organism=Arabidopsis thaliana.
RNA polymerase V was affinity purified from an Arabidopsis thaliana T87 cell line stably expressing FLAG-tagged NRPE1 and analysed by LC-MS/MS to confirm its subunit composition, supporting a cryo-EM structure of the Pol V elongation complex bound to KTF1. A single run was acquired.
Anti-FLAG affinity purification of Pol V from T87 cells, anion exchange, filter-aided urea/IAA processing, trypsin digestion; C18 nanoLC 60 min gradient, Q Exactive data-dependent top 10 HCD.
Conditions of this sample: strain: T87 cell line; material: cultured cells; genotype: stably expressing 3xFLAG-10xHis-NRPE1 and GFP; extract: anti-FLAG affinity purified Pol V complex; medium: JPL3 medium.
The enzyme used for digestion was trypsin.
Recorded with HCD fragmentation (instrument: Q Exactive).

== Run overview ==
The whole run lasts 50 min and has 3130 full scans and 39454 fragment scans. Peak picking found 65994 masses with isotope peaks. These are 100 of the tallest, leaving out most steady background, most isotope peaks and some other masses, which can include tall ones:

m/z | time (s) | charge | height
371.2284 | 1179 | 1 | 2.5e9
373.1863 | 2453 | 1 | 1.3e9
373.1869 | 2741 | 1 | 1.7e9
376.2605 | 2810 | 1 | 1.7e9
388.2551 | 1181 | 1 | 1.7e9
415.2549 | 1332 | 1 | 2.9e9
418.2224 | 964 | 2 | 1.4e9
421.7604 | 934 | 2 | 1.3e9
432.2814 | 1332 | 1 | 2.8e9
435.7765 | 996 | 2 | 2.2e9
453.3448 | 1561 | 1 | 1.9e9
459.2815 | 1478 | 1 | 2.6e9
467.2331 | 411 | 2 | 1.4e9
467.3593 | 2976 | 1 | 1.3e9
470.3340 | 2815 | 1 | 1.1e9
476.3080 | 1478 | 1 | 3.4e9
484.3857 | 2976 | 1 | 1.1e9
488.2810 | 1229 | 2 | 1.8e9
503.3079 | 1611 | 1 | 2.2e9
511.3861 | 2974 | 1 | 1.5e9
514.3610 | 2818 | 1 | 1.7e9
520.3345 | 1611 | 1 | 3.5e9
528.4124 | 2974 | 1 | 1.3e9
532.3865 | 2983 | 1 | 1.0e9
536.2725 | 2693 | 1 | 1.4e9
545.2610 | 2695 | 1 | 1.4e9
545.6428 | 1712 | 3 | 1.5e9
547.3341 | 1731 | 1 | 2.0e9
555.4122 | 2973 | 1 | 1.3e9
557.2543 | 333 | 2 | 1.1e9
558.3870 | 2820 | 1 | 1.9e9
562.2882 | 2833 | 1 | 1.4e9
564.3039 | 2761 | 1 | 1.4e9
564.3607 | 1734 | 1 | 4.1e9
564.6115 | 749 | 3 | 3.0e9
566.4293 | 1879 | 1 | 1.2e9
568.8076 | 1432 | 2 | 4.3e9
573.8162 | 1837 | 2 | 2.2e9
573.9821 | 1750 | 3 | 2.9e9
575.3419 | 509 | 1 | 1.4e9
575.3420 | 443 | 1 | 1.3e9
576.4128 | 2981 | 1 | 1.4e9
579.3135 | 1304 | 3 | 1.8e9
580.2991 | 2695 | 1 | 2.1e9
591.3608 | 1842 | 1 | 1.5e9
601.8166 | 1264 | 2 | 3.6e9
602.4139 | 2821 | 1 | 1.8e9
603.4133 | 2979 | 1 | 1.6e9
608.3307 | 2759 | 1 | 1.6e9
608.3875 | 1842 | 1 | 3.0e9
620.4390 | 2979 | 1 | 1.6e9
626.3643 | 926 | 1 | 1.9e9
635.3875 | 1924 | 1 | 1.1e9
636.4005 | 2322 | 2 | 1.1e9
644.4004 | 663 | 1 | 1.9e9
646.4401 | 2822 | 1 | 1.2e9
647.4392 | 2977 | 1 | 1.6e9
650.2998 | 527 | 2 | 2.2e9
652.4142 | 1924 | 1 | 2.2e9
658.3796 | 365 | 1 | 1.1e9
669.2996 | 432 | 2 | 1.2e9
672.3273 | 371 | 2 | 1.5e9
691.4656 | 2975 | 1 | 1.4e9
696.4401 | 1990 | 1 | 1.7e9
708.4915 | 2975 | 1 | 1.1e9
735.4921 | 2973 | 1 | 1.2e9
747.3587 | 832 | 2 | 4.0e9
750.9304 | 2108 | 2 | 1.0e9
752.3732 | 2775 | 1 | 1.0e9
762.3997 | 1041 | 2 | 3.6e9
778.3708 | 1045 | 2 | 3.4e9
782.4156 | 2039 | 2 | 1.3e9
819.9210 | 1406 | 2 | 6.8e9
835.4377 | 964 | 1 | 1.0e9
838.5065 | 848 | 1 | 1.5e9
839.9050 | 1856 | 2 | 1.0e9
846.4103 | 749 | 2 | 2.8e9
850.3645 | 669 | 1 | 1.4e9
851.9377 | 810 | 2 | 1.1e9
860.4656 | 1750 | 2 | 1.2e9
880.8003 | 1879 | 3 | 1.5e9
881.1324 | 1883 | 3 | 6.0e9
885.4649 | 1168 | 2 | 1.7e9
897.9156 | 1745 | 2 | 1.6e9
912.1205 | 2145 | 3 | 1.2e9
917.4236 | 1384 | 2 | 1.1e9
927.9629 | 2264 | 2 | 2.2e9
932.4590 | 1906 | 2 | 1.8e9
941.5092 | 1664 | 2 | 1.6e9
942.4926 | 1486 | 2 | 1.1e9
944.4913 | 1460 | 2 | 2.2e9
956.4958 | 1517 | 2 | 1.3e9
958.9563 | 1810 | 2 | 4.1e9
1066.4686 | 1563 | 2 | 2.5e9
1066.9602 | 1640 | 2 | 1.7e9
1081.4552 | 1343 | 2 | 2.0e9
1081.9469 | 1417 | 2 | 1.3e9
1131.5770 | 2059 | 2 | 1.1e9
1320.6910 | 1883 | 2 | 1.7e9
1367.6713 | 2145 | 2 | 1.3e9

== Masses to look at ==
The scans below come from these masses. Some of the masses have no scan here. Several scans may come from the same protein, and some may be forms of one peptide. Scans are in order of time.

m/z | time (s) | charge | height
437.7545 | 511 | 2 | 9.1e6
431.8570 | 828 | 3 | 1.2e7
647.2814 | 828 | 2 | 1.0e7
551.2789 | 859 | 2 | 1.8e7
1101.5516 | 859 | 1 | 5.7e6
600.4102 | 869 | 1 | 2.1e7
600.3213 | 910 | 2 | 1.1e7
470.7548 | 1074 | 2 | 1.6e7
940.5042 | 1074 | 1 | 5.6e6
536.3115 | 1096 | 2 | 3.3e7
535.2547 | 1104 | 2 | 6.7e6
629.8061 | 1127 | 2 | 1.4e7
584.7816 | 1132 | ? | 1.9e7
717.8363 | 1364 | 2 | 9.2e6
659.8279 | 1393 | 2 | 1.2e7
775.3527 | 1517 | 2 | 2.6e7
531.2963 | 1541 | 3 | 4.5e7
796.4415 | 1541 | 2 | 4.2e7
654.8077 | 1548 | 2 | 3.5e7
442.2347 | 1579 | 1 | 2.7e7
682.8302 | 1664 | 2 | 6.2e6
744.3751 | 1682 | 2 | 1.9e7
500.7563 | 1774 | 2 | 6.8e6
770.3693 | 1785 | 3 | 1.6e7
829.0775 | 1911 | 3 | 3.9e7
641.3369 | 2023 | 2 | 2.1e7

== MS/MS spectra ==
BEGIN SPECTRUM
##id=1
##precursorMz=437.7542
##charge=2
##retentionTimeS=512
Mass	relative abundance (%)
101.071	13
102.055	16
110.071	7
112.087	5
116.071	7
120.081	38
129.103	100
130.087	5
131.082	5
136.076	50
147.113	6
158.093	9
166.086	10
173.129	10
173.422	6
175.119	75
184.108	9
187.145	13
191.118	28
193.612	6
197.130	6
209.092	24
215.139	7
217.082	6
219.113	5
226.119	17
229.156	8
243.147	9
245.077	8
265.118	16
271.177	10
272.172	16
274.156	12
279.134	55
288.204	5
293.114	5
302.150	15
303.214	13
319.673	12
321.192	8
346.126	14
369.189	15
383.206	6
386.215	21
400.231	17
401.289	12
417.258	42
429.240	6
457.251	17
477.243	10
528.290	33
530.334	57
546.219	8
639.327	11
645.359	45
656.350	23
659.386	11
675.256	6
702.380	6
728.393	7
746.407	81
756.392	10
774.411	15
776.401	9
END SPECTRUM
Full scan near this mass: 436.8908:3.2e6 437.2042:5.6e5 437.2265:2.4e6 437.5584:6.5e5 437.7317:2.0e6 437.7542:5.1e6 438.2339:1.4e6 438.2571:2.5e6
Marked peaks:
m/z 175.119: y1
m/z 288.204: y2
m/z 401.289: y3
m/z 530.334: y4
m/z 645.359: y5
m/z 746.407: y6
m/z 158.093: y1-NH3
m/z 271.177: y2-NH3
m/z 728.393: y6-H2O
m/z 429.240: precursor-NH3 2+
m/z 346.126: internal-TDE
m/z 102.055: imm(E)
m/z 112.087: imm(R-NH3)
First choice: KTDEILR (near certain, 99%)

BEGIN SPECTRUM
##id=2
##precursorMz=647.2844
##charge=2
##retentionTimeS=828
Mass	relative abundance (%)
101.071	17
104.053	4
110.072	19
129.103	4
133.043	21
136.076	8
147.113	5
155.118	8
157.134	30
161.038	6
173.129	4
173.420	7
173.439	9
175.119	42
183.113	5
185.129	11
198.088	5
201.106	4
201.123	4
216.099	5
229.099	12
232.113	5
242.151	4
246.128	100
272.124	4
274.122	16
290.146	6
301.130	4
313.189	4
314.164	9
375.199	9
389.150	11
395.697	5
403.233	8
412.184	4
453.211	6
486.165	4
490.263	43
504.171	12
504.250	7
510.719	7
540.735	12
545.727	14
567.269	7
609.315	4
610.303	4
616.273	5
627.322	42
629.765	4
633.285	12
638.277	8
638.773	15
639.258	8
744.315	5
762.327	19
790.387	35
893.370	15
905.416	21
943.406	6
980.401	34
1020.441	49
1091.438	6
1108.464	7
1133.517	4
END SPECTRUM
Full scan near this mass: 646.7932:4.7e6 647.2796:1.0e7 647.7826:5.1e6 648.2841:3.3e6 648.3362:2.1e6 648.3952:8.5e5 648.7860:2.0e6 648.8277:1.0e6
Marked peaks:
m/z 175.119: y1
m/z 290.146: y2
m/z 403.233: y3
m/z 490.263: y4
m/z 627.322: y5
m/z 314.164: y5 2+
m/z 790.387: y6
m/z 395.697: y6 2+
m/z 905.416: y7
m/z 453.211: y7 2+
m/z 1020.441: y8
m/z 510.719: y8 2+
m/z 1133.517: y9
m/z 567.269: y9 2+
m/z 274.122: b2
m/z 389.150: b3
m/z 504.171: b4
m/z 609.315: y5-H2O
m/z 610.303: y5-NH3
m/z 486.165: b4-H2O
m/z 133.043: a1
m/z 246.128: a2
m/z 638.277: precursor-H2O 2+
m/z 638.773: precursor-NH3 2+
m/z 173.129: internal-SL-CO
m/z 183.113: internal-SL-H2O
m/z 201.123: internal-SL
m/z 301.130: internal-YH
m/z 110.072: imm(H)
m/z 136.076: imm(Y)
First choice: C(+57.02)LDDYHSLDR (near certain, 99%)

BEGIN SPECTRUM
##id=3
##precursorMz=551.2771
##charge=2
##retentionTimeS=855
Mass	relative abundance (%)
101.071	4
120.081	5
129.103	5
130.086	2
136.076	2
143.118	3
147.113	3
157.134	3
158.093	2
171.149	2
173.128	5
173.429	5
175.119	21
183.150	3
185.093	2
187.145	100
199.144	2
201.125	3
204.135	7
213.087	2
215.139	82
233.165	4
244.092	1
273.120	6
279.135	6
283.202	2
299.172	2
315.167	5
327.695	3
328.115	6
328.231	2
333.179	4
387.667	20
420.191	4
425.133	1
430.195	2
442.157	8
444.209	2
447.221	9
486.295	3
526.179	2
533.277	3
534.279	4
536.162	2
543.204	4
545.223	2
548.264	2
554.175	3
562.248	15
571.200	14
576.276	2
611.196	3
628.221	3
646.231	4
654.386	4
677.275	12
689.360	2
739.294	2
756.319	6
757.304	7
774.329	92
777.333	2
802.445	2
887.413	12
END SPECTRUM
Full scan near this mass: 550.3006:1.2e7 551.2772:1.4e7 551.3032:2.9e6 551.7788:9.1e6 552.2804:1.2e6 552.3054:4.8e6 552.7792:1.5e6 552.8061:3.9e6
Marked peaks:
m/z 147.113: y1
m/z 204.135: y2
m/z 333.179: y3
m/z 447.221: y4
m/z 562.248: y5
m/z 677.275: y6
m/z 774.329: y7
m/z 387.667: y7 2+
m/z 887.413: y8
m/z 444.209: y8 2+
m/z 215.139: b2
m/z 129.103: y1-H2O
m/z 130.086: y1-NH3
m/z 315.167: y3-H2O
m/z 430.195: y4-NH3
m/z 545.223: y5-NH3
m/z 756.319: y7-H2O
m/z 757.304: y7-NH3
m/z 187.145: a2
m/z 185.093: internal-PD-CO
m/z 213.087: internal-PD
m/z 244.092: internal-NE
m/z 328.115: internal-PDD
m/z 442.157: internal-PDDN
m/z 571.200: internal-PDDNE
m/z 628.221: internal-PDDNEG
First choice: TLIPDDNEGK (near certain, 99%)

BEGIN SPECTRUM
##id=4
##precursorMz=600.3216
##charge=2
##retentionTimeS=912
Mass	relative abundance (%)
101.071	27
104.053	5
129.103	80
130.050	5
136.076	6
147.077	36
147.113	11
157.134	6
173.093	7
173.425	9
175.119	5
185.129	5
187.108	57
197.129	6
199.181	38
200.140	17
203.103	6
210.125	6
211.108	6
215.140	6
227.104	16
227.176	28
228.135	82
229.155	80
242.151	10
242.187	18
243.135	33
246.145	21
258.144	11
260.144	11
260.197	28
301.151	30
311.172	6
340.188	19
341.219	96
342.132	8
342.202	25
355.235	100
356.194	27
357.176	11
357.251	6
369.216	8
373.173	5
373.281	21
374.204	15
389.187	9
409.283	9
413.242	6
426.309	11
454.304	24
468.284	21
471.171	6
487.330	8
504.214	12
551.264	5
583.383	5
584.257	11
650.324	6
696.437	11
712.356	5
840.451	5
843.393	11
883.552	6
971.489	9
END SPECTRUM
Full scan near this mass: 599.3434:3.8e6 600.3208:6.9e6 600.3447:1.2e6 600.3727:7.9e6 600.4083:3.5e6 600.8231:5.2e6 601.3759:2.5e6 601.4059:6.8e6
Marked peaks:
m/z 229.155: y2
m/z 357.251: y3
m/z 696.437: y6
m/z 260.144: b2
m/z 389.187: b3
m/z 504.214: b4
m/z 843.393: b7
m/z 971.489: b8
m/z 104.053: imm(M)
First choice: MKEDPELKPI (toss-up, 50%)

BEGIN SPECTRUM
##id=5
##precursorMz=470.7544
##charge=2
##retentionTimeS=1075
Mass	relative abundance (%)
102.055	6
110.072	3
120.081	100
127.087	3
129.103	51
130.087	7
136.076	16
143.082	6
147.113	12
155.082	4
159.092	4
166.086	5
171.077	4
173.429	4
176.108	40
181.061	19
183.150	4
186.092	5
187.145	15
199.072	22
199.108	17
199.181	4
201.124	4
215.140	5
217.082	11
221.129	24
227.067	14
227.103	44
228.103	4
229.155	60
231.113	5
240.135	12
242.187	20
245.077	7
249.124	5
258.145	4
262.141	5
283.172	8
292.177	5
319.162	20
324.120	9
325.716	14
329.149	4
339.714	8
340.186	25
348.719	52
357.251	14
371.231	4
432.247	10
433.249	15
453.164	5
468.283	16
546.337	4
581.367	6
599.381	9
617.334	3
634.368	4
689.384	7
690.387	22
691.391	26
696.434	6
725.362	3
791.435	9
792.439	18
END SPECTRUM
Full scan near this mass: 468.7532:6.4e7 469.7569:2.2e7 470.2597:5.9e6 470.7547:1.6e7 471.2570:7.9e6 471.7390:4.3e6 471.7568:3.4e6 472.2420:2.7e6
Marked peaks:
m/z 229.155: y2
m/z 357.251: y3
m/z 599.381: y5
m/z 696.434: y6
m/z 348.719: y6 2+
m/z 245.077: b2
m/z 581.367: y5-H2O
m/z 339.714: y6-H2O 2+
m/z 227.067: b2-H2O
m/z 324.120: b3-H2O
m/z 453.164: b4-H2O
m/z 102.055: a1
m/z 217.082: a2
m/z 340.186: internal-PEL
m/z 371.231: internal-ELK
m/z 468.283: internal-PELK
First choice: EDPELKPI (very likely, 95%)

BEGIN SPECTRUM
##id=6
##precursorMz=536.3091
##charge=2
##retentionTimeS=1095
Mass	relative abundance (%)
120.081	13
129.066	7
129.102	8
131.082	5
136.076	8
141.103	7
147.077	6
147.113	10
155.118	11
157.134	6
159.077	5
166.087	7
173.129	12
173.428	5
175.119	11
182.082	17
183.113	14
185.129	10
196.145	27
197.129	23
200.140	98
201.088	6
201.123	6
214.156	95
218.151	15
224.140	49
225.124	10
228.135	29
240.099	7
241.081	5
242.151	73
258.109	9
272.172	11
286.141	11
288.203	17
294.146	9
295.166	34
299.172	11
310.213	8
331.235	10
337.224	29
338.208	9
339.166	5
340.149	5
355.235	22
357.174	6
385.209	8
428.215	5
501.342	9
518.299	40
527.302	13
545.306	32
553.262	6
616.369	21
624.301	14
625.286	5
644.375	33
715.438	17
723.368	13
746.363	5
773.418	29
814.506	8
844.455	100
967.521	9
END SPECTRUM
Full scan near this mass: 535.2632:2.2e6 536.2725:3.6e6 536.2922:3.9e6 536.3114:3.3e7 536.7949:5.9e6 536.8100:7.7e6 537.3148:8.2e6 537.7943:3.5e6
Marked peaks:
m/z 147.113: y1
m/z 218.151: y2
m/z 331.235: y3
m/z 501.342: y5
m/z 616.369: y6
m/z 715.438: y7
m/z 814.506: y8
m/z 258.109: b2
m/z 357.174: b3
m/z 129.102: y1-H2O
m/z 200.140: y2-H2O
m/z 201.123: y2-NH3
m/z 240.099: b2-H2O
m/z 241.081: b2-NH3
m/z 339.166: b3-H2O
m/z 340.149: b3-NH3
m/z 553.262: b5-H2O
m/z 624.301: b6-H2O
m/z 625.286: b6-NH3
m/z 723.368: b7-H2O
m/z 527.302: precursor-H2O 2+
First choice: QEVVDAVIAK (near certain, 99%)

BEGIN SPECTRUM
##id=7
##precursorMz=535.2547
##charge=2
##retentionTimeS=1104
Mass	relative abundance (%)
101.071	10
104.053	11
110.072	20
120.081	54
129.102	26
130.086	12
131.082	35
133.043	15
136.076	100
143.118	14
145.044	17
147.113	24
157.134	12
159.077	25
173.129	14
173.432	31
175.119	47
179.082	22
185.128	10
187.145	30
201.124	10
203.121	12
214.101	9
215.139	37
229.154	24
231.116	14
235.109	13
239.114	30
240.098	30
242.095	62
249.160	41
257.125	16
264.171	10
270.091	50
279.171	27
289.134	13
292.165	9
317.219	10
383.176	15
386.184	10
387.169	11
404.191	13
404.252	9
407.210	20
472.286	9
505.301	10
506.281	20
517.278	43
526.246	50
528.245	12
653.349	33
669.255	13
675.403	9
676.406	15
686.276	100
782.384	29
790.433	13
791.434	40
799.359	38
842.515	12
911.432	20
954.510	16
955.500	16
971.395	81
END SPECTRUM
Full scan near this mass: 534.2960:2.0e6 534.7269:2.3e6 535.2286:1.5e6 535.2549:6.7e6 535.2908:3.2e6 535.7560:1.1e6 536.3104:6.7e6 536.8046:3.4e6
Marked peaks:
m/z 175.119: y1
m/z 407.210: y3
m/z 506.281: y4
m/z 653.349: y5
m/z 782.384: y6
m/z 911.432: y7
m/z 159.077: b2
m/z 289.134: y2-NH3
m/z 131.082: a2
m/z 526.246: precursor-H2O 2+
m/z 104.053: imm(M)
m/z 120.081: imm(F)
First choice: SAEEFVTMR (near certain, 99%)

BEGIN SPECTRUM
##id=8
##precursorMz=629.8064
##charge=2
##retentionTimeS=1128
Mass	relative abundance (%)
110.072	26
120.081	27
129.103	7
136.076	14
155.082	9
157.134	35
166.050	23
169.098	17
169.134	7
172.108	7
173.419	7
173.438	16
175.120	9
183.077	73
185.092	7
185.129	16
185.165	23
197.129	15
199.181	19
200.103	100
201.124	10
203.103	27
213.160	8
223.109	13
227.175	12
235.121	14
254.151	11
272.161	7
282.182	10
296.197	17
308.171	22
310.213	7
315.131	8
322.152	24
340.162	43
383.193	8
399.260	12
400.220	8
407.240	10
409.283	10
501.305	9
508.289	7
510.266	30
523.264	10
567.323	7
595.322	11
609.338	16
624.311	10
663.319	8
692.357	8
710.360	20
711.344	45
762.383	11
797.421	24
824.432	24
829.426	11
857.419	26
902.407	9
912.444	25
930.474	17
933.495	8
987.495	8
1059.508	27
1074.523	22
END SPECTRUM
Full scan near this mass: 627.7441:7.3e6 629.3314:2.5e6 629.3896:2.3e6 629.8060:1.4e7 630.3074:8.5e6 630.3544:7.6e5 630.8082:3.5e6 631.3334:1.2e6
Marked peaks:
m/z 203.103: y2
m/z 340.162: y3
m/z 510.266: y5
m/z 609.338: y6
m/z 797.421: y8
m/z 912.444: y9
m/z 1059.508: y10
m/z 200.103: b2
m/z 185.092: y2-H2O
m/z 322.152: y3-H2O
m/z 183.077: b2-NH3
m/z 172.108: a2
m/z 201.124: internal-TV
m/z 235.121: internal-HP
m/z 308.171: internal-GIH
m/z 407.240: internal-VGIH
m/z 110.072: imm(H)
m/z 120.081: imm(F)
First choice: AQFDSTVGIHPS (near certain, 99%)

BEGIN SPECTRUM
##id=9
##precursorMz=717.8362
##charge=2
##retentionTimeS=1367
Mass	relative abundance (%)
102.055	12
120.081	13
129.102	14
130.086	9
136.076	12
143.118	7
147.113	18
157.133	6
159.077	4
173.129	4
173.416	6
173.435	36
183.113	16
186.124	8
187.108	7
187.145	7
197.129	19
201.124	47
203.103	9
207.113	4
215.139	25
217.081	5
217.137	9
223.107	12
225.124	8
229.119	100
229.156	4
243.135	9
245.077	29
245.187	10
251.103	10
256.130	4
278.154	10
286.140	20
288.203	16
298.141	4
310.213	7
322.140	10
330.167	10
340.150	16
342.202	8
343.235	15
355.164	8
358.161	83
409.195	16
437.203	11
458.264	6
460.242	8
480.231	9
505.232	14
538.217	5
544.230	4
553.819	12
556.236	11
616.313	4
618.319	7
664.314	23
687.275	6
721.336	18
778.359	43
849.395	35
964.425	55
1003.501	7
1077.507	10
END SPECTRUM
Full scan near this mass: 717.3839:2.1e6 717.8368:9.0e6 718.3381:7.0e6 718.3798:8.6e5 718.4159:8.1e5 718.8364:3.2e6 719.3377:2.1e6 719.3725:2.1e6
Marked peaks:
m/z 147.113: y1
m/z 278.154: y2
m/z 409.195: y3
m/z 480.231: y4
m/z 664.314: y6
m/z 721.336: y7
m/z 778.359: y8
m/z 849.395: y9
m/z 964.425: y10
m/z 1077.507: y11
m/z 229.119: b2
m/z 358.161: b3
m/z 129.102: y1-H2O
m/z 130.086: y1-NH3
m/z 340.150: b3-H2O
m/z 201.124: a2
m/z 330.167: a3
m/z 159.077: internal-SA
m/z 215.139: internal-EI-CO
m/z 217.081: internal-DE-CO
m/z 225.124: internal-EI-H2O
m/z 243.135: internal-EI
m/z 245.077: internal-DE
m/z 256.130: internal-PSA
m/z 102.055: imm(E)
First choice: LDEIDAGGPSAMMK (near certain, 99%)

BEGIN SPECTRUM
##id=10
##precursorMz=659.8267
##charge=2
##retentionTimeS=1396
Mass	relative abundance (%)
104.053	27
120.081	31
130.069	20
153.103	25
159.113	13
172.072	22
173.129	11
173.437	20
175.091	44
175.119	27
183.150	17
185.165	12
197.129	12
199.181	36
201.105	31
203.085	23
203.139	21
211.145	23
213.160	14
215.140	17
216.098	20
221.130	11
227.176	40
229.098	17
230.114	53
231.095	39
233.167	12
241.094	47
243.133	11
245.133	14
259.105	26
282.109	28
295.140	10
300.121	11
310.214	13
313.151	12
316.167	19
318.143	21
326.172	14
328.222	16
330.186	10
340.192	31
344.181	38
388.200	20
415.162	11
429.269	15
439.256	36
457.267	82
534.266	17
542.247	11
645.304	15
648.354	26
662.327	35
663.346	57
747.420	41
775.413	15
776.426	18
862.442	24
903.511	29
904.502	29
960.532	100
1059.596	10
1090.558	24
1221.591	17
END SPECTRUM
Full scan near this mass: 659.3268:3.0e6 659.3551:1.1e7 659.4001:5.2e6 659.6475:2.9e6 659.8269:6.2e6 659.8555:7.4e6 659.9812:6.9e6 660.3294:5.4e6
Marked peaks:
m/z 175.119: y1
m/z 663.346: y5
m/z 776.426: y6
m/z 904.502: y7
m/z 1090.558: y9
m/z 1221.591: y10
m/z 229.098: b2
m/z 415.162: b4
m/z 201.105: a2
m/z 104.053: imm(M)
First choice: PMADQLPEVYR (near certain, 99%)

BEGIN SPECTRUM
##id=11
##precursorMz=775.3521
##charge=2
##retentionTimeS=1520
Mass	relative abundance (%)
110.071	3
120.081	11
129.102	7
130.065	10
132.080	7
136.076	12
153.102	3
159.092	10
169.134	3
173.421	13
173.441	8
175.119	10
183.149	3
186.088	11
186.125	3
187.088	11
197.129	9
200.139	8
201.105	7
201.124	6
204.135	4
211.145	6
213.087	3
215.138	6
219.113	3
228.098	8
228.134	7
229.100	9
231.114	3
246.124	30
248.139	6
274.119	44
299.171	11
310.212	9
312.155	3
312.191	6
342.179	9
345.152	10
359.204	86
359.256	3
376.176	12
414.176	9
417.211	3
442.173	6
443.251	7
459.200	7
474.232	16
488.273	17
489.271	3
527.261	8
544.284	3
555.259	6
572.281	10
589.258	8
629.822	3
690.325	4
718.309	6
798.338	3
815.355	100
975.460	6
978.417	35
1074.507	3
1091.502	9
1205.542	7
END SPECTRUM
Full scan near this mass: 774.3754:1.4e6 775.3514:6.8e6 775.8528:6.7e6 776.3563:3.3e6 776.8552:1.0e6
Marked peaks:
m/z 175.119: y1
m/z 359.204: y3
m/z 474.232: y4
m/z 589.258: y5
m/z 815.355: y7
m/z 978.417: y8
m/z 1091.502: y9
m/z 1205.542: y10
m/z 274.119: b2
m/z 345.152: b3
m/z 459.200: b4
m/z 572.281: b5
m/z 342.179: y3-NH3
m/z 442.173: b4-NH3
m/z 555.259: b5-NH3
m/z 246.124: a2
m/z 186.088: internal-AN
m/z 200.139: internal-NL-CO
m/z 213.087: internal-DP
m/z 228.134: internal-NL
m/z 299.171: internal-ANL
m/z 136.076: imm(Y)
m/z 159.092: imm(W)
First choice: SWANLYPEDDPSR (near certain, 99%)

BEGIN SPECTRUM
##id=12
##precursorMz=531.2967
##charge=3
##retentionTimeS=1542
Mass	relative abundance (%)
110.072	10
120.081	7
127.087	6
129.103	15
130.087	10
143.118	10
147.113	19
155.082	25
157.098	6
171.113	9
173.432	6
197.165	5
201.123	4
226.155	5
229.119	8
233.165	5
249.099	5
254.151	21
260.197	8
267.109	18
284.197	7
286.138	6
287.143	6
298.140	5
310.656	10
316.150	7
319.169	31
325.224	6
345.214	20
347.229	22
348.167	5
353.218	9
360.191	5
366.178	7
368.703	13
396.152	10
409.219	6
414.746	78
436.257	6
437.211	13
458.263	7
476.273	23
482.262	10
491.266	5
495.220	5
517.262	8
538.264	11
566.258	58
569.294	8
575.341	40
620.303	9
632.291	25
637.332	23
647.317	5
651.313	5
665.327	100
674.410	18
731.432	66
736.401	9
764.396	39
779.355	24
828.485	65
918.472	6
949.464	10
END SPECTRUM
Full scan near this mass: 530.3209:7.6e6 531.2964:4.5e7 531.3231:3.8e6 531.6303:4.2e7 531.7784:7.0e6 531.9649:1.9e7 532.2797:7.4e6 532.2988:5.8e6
Marked peaks:
m/z 147.113: y1
m/z 260.197: y2
m/z 347.229: y3
m/z 476.273: y4
m/z 575.341: y5
m/z 674.410: y6
m/z 731.432: y7
m/z 828.485: y8
m/z 414.746: y8 2+
m/z 171.113: b2
m/z 437.211: b4
m/z 566.258: b5
m/z 665.327: b6
m/z 764.396: b7
m/z 918.472: b9
m/z 129.103: y1-H2O
m/z 130.087: y1-NH3
m/z 458.263: y4-H2O
m/z 647.317: b6-H2O
m/z 143.118: a2
m/z 409.219: a4
m/z 538.264: a5
m/z 637.332: a6
m/z 736.401: a7
m/z 127.087: internal-PG-CO
m/z 155.082: internal-PG
m/z 157.098: internal-GV
m/z 201.123: internal-SL
m/z 229.119: internal-EV
m/z 249.099: internal-EH-H2O
m/z 254.151: internal-VPG
m/z 267.109: internal-EH
m/z 298.140: internal-VES-H2O
m/z 316.150: internal-VES
m/z 348.167: internal-HEV-H2O
m/z 353.218: internal-VVPG
m/z 366.178: internal-HEV
m/z 396.152: internal-EHE
m/z 482.262: internal-PGVVE
m/z 495.220: internal-EHEV
m/z 569.294: internal-PGVVES
m/z 110.072: imm(H)
First choice: GLEHEVVPGVVESLK (near certain, 99%)

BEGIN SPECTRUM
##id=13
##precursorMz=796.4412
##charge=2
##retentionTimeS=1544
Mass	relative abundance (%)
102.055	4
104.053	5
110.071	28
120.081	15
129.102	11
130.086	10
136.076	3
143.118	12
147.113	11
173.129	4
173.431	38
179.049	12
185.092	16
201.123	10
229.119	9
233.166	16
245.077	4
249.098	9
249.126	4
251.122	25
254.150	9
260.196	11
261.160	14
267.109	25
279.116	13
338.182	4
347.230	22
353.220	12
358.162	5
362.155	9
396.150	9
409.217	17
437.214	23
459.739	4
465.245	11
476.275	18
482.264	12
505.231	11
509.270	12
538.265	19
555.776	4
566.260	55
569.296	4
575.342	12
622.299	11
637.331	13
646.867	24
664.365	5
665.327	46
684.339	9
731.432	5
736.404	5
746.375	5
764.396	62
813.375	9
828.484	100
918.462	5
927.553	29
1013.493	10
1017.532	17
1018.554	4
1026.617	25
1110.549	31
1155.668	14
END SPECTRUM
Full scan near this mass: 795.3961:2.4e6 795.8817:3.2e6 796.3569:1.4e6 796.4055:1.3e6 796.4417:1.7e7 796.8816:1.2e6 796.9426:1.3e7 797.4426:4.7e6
Same neutral mass as scan 12, at another charge and at about the same time. The peaks in common include scan 12's b9, y1, y2, y3, y4, y5, y7 and y8.
Marked peaks:
m/z 147.113: y1
m/z 260.196: y2
m/z 347.230: y3
m/z 476.275: y4
m/z 575.342: y5
m/z 731.432: y7
m/z 828.484: y8
m/z 927.553: y9
m/z 1026.617: y10
m/z 1155.668: y11
m/z 646.867: y12 2+
m/z 437.214: b4
m/z 566.260: b5
m/z 665.327: b6
m/z 764.396: b7
m/z 918.462: b9
m/z 459.739: b9 2+
m/z 1017.532: b10
m/z 509.270: b10 2+
m/z 129.102: y1-H2O
m/z 130.086: y1-NH3
m/z 746.375: b7-H2O
m/z 143.118: a2
m/z 409.217: a4
m/z 538.265: a5
m/z 637.331: a6
m/z 736.404: a7
m/z 173.129: internal-SL-CO
m/z 201.123: internal-SL
m/z 229.119: internal-EV
m/z 249.098: internal-EH-H2O
m/z 254.150: internal-VPG
m/z 267.109: internal-EH
m/z 353.220: internal-VVPG
m/z 396.150: internal-EHE
m/z 465.245: internal-HEVV
m/z 482.264: internal-PGVVE
m/z 569.296: internal-PGVVES
m/z 102.055: imm(E)
m/z 110.071: imm(H)
First choice: GLEHEVVPGVVESLK (near certain, 99%)

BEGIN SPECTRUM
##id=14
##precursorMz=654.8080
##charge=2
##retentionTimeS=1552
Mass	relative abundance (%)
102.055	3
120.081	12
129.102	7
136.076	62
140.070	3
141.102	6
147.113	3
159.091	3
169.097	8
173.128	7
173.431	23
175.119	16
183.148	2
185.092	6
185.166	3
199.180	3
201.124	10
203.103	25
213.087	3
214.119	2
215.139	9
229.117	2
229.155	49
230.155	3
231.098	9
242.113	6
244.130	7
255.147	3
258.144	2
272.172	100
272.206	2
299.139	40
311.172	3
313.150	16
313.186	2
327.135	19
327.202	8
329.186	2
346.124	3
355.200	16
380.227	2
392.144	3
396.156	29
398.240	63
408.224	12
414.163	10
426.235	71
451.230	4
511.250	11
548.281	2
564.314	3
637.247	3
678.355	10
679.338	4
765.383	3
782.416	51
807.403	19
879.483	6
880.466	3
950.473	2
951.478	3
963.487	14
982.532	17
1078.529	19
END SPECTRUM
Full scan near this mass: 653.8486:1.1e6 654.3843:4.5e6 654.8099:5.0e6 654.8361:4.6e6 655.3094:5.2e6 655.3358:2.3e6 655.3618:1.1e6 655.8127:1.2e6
Marked peaks:
m/z 175.119: y1
m/z 451.230: y3
m/z 564.314: y4
m/z 678.355: y5
m/z 807.403: y6
m/z 963.487: y8
m/z 1078.529: y9
m/z 231.098: b2
m/z 346.124: b3
m/z 213.087: b2-H2O
m/z 203.103: a2
m/z 102.055: imm(E)
m/z 120.081: imm(F)
First choice: TEDGVENLFER (near certain, 99%)

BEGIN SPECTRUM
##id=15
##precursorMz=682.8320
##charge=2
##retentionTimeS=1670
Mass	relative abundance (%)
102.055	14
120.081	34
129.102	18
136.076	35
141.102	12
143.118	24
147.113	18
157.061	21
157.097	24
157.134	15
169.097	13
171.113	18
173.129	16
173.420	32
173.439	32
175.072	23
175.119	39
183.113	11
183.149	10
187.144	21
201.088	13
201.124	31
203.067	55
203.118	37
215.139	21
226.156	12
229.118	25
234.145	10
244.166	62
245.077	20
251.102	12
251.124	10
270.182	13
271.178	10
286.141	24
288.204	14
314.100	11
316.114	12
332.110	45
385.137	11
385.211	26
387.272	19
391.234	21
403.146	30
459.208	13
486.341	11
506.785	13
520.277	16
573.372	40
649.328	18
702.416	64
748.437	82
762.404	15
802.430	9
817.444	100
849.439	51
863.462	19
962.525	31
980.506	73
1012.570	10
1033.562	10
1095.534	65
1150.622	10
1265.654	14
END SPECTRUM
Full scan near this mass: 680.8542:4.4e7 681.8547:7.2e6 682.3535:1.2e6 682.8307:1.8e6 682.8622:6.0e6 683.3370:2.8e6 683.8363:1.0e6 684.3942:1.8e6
Marked peaks:
m/z 147.113: y1
m/z 244.166: y2
m/z 391.234: y3
m/z 520.277: y4
m/z 649.328: y5
m/z 762.404: y6
m/z 849.439: y7
m/z 962.525: y8
m/z 1033.562: y9
m/z 203.067: b2
m/z 332.110: b3
m/z 403.146: b4
m/z 129.102: y1-H2O
m/z 226.156: y2-H2O
m/z 314.100: b3-H2O
m/z 385.137: b4-H2O
m/z 175.072: a2
m/z 316.114: internal-DEA
m/z 459.208: internal-SLEE
m/z 102.055: imm(E)
m/z 120.081: imm(F)
First choice: SDEALSLEEFPK (near certain, 99%)

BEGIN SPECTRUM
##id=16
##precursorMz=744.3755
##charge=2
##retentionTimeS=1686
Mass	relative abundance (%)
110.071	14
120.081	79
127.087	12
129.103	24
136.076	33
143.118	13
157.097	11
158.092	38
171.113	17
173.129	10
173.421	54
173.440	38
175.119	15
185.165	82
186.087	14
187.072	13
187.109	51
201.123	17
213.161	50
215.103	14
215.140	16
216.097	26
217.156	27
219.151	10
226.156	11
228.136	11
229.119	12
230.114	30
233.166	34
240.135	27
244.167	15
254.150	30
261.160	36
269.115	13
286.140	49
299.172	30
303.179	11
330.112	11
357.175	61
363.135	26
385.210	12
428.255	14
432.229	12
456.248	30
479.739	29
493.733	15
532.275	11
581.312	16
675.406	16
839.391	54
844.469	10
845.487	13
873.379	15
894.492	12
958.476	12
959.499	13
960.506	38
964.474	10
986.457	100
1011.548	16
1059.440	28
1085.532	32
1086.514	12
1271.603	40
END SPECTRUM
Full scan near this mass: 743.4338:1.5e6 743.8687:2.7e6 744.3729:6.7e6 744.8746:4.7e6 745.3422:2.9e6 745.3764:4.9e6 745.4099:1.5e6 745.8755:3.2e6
Marked peaks:
m/z 217.156: y2
m/z 964.474: y9
m/z 213.161: b2
m/z 581.312: b6
m/z 839.391: b8
m/z 986.457: b9
m/z 493.733: b9 2+
m/z 1085.532: b10
m/z 1271.603: b12
m/z 385.210: y4-H2O
m/z 185.165: a2
m/z 286.140: internal-VAD
m/z 110.071: imm(H)
m/z 120.081: imm(F)
First choice: VISSHGEEFVADVV (near certain, 99%)

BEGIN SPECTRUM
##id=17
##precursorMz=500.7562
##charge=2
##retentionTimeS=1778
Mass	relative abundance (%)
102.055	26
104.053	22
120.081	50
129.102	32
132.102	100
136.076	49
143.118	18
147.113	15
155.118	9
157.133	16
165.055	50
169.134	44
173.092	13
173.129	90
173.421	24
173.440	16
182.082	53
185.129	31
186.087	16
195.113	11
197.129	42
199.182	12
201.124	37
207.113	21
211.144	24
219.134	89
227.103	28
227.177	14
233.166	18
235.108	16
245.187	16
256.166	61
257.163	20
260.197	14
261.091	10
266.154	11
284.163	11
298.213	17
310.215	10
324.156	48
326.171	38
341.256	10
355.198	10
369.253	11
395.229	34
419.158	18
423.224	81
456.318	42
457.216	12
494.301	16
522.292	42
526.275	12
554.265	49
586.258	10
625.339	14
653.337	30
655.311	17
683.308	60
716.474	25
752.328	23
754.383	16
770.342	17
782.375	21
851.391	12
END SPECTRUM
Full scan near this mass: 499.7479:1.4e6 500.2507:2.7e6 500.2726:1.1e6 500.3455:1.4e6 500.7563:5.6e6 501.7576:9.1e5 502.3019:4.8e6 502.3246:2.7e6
Marked peaks:
m/z 132.102: y1
m/z 219.134: y2
m/z 197.129: b2
m/z 423.224: b4
m/z 522.292: b5
m/z 653.337: b6
m/z 782.375: b7
m/z 201.124: y2-H2O
m/z 851.391: b8-H2O
m/z 169.134: a2
m/z 395.229: a4
m/z 494.301: a5
m/z 625.339: a6
m/z 754.383: a7
m/z 324.156: internal-PPE
m/z 326.171: internal-PEV
m/z 554.265: internal-PPEVM
m/z 586.258: internal-PEVME
m/z 683.308: internal-PPEVME
m/z 102.055: imm(E)
m/z 104.053: imm(M)
First choice: VPPEVMESI (near certain, 99%)

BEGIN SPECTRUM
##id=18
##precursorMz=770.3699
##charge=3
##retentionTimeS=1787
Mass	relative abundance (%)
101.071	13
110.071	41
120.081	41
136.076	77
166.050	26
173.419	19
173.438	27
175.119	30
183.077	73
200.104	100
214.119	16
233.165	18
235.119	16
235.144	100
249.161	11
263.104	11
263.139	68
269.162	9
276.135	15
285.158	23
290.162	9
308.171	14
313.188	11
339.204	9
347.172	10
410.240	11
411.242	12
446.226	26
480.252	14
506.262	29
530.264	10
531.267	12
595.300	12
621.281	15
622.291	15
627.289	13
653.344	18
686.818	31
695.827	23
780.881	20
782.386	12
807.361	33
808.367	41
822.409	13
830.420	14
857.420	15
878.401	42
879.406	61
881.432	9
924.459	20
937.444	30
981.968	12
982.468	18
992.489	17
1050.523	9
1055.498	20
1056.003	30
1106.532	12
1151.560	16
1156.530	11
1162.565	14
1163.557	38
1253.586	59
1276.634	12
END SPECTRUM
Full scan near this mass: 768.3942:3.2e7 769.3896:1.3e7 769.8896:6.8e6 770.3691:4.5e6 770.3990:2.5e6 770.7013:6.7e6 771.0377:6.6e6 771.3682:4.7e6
Against scan 7, the neutral mass is about 1239.59 Da heavier. The peaks in common include that scan's y1, y5 and y6.
Marked peaks:
m/z 175.119: y1
m/z 653.344: y5
m/z 782.386: y6
m/z 982.468: y8
m/z 1156.530: y10
m/z 1253.586: y11
m/z 627.289: y11 2+
m/z 695.827: y12 2+
m/z 780.881: y14 2+
m/z 830.420: y15 2+
m/z 924.459: y17 2+
m/z 981.968: y18 2+
m/z 1055.498: y19 2+
m/z 200.104: b2
m/z 347.172: b3
m/z 686.818: y12-H2O 2+
m/z 183.077: b2-NH3
m/z 308.171: internal-GIH
m/z 101.071: imm(Q)
m/z 110.071: imm(H)
m/z 120.081: imm(F)
m/z 1056.003: y19 2+ isotope
First choice: AQFDSTVGIHPSSAEEFVTMR (near certain, 99%)

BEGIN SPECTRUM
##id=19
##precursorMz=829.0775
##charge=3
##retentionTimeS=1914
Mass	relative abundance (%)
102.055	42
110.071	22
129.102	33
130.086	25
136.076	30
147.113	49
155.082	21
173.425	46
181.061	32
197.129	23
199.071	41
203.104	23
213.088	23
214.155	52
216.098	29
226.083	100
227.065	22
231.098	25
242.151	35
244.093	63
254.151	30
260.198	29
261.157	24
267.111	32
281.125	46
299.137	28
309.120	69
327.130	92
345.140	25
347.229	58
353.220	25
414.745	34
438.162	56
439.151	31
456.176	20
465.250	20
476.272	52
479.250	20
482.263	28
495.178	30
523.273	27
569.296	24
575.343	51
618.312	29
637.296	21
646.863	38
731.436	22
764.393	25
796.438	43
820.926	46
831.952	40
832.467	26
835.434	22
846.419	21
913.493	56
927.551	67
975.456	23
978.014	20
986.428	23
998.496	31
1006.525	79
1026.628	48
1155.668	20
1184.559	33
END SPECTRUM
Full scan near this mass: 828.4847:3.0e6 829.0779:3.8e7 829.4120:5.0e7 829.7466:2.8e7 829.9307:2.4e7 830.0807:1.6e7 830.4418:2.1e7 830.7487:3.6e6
Compared with scan 12, this peptide measures about 893.34 Da heavier. The peaks in common include that scan's y1, y2, y3, y4, y5, y7 and y8 2+.
Marked peaks:
m/z 147.113: y1
m/z 260.198: y2
m/z 347.229: y3
m/z 476.272: y4
m/z 575.343: y5
m/z 731.436: y7
m/z 414.745: y8 2+
m/z 927.551: y9
m/z 1026.628: y10
m/z 1155.668: y11
m/z 646.863: y12 2+
m/z 796.438: y15 2+
m/z 831.952: y16 2+
m/z 913.493: y17 2+
m/z 978.014: y18 2+
m/z 1006.525: y19 2+
m/z 244.093: b2
m/z 345.140: b3
m/z 129.102: y1-H2O
m/z 130.086: y1-NH3
m/z 226.083: b2-H2O
m/z 227.065: b2-NH3
m/z 327.130: b3-H2O
m/z 456.176: b4-H2O
m/z 102.055: a1
m/z 216.098: a2
m/z 155.082: internal-PG
m/z 197.129: internal-VP
m/z 203.104: internal-TE-CO
m/z 213.088: internal-TE-H2O
m/z 231.098: internal-TE
m/z 242.151: internal-AGL
m/z 254.151: internal-VPG
m/z 267.111: internal-EH
m/z 353.220: internal-VVPG
m/z 465.250: internal-HEVV
m/z 482.263: internal-PGVVE
m/z 569.296: internal-PGVVES
m/z 110.071: imm(H)
m/z 136.076: imm(Y)
First choice: ENTEGEYAGLEHEVVPGVVESLK (near certain, 99%)

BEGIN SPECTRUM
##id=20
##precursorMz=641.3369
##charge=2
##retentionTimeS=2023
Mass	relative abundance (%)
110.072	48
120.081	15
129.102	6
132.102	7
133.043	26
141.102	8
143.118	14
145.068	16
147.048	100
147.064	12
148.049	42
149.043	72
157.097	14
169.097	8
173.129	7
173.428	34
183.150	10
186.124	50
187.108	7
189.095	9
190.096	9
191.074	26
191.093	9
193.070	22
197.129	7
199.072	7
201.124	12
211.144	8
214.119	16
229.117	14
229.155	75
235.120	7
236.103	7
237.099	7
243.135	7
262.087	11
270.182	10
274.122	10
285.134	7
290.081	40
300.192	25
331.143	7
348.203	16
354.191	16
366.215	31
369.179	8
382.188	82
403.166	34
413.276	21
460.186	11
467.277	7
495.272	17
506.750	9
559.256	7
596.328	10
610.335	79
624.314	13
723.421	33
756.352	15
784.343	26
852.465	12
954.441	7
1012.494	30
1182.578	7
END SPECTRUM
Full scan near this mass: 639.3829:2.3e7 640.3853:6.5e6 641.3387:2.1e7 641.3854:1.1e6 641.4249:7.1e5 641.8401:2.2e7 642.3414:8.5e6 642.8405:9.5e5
Marked peaks:
m/z 132.102: y1
m/z 229.155: y2
m/z 366.215: y3
m/z 610.335: y5
m/z 723.421: y6
m/z 852.465: y7
m/z 1012.494: y8
m/z 506.750: y8 2+
m/z 157.097: b2
m/z 270.182: b3
m/z 559.256: b5
m/z 211.144: y2-H2O
m/z 348.203: y3-H2O
m/z 495.272: y4-H2O
m/z 129.102: a2
m/z 331.143: internal-GIC(+57.02)
m/z 382.188: internal-PFH
m/z 403.166: internal-IC(+57.02)E
m/z 460.186: internal-GIC(+57.02)E
m/z 110.072: imm(H)
m/z 120.081: imm(F)
m/z 133.043: imm(C(cam))
First choice: VGIC(+57.02)ELPFHPI (near certain, 99%)

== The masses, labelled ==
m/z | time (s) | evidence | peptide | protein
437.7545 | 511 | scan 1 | KTDEILR | At3g24170
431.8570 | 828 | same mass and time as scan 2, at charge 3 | C(+57.02)LDDYHSLDR | At1g32060
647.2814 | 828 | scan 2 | C(+57.02)LDDYHSLDR | At1g32060
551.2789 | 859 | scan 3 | TLIPDDNEGK | At1g32060
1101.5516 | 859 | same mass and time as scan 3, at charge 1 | TLIPDDNEGK | At1g32060
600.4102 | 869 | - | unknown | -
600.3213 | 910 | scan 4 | MKEDPELKPI (only a guess) | AKR2A (or a close relative), if the peptide is right
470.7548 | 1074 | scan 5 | EDPELKPI | AKR2A (or a close relative)
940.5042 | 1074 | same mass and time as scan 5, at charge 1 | EDPELKPI | AKR2A (or a close relative)
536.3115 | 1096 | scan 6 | QEVVDAVIAK | IDH1
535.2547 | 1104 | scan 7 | SAEEFVTMR | At3g24170
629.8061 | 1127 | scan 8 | AQFDSTVGIHPS | At3g24170
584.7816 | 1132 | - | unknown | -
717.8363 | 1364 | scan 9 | LDEIDAGGPSAMMK | AKR2A
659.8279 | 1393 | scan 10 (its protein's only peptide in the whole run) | PMADQLPEVYR | PHB6 (rests on one peptide)
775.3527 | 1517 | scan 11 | SWANLYPEDDPSR | MTHFR1
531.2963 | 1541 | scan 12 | GLEHEVVPGVVESLK | IDH1 (or a close relative)
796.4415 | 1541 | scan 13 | GLEHEVVPGVVESLK | IDH1 (or a close relative)
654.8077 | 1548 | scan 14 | TEDGVENLFER | MTHFR1
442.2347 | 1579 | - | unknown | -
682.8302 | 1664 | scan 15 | SDEALSLEEFPK | At3g24170
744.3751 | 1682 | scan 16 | VISSHGEEFVADVV | At3g24170
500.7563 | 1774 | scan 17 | VPPEVMESI | IDH1
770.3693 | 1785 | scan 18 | AQFDSTVGIHPSSAEEFVTMR | At3g24170
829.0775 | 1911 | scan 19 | ENTEGEYAGLEHEVVPGVVESLK | IDH1 (or a close relative)
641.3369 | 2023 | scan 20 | VGIC(+57.02)ELPFHPI | At3g24170

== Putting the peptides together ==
- Scans 1, 7, 8, 15, 16, 18 and 20: 7 peptides of Glutathione reductase, cytosolic (At3g24170, P48641). These scans cover residues 51-61, 119-125, 193-204, 279-292 and 463-483 of its 499 residues.
- Scans 2 and 3: 2 peptides of Phosphoribulokinase, chloroplastic (At1g32060, P25697). These scans cover residues 100-109 and 248-257 of its 395 residues.
- Scans 5 and 9: 2 peptides of Ankyrin repeat domain-containing protein 2A (AKR2A, Q9SAR5). These scans cover residues 157-178 of its 342 residues. 1 of the peptides could also come from a close relative. Scan 4 may belong here too.
- Scans 6, 12, 13, 17 and 19: 4 peptides of Isocitrate dehydrogenase [NAD] regulatory subunit 1, mitochondrial (IDH1, Q8LFC0). These scans cover residues 81-89, 148-170 and 356-365 of its 367 residues. 2 of the peptides could also come from a close relative.
- Scans 11 and 14: 2 peptides of Methylenetetrahydrofolate reductase (NADH) 1 (MTHFR1, Q9SE60). These scans cover residues 27-37 and 550-562 of its 592 residues.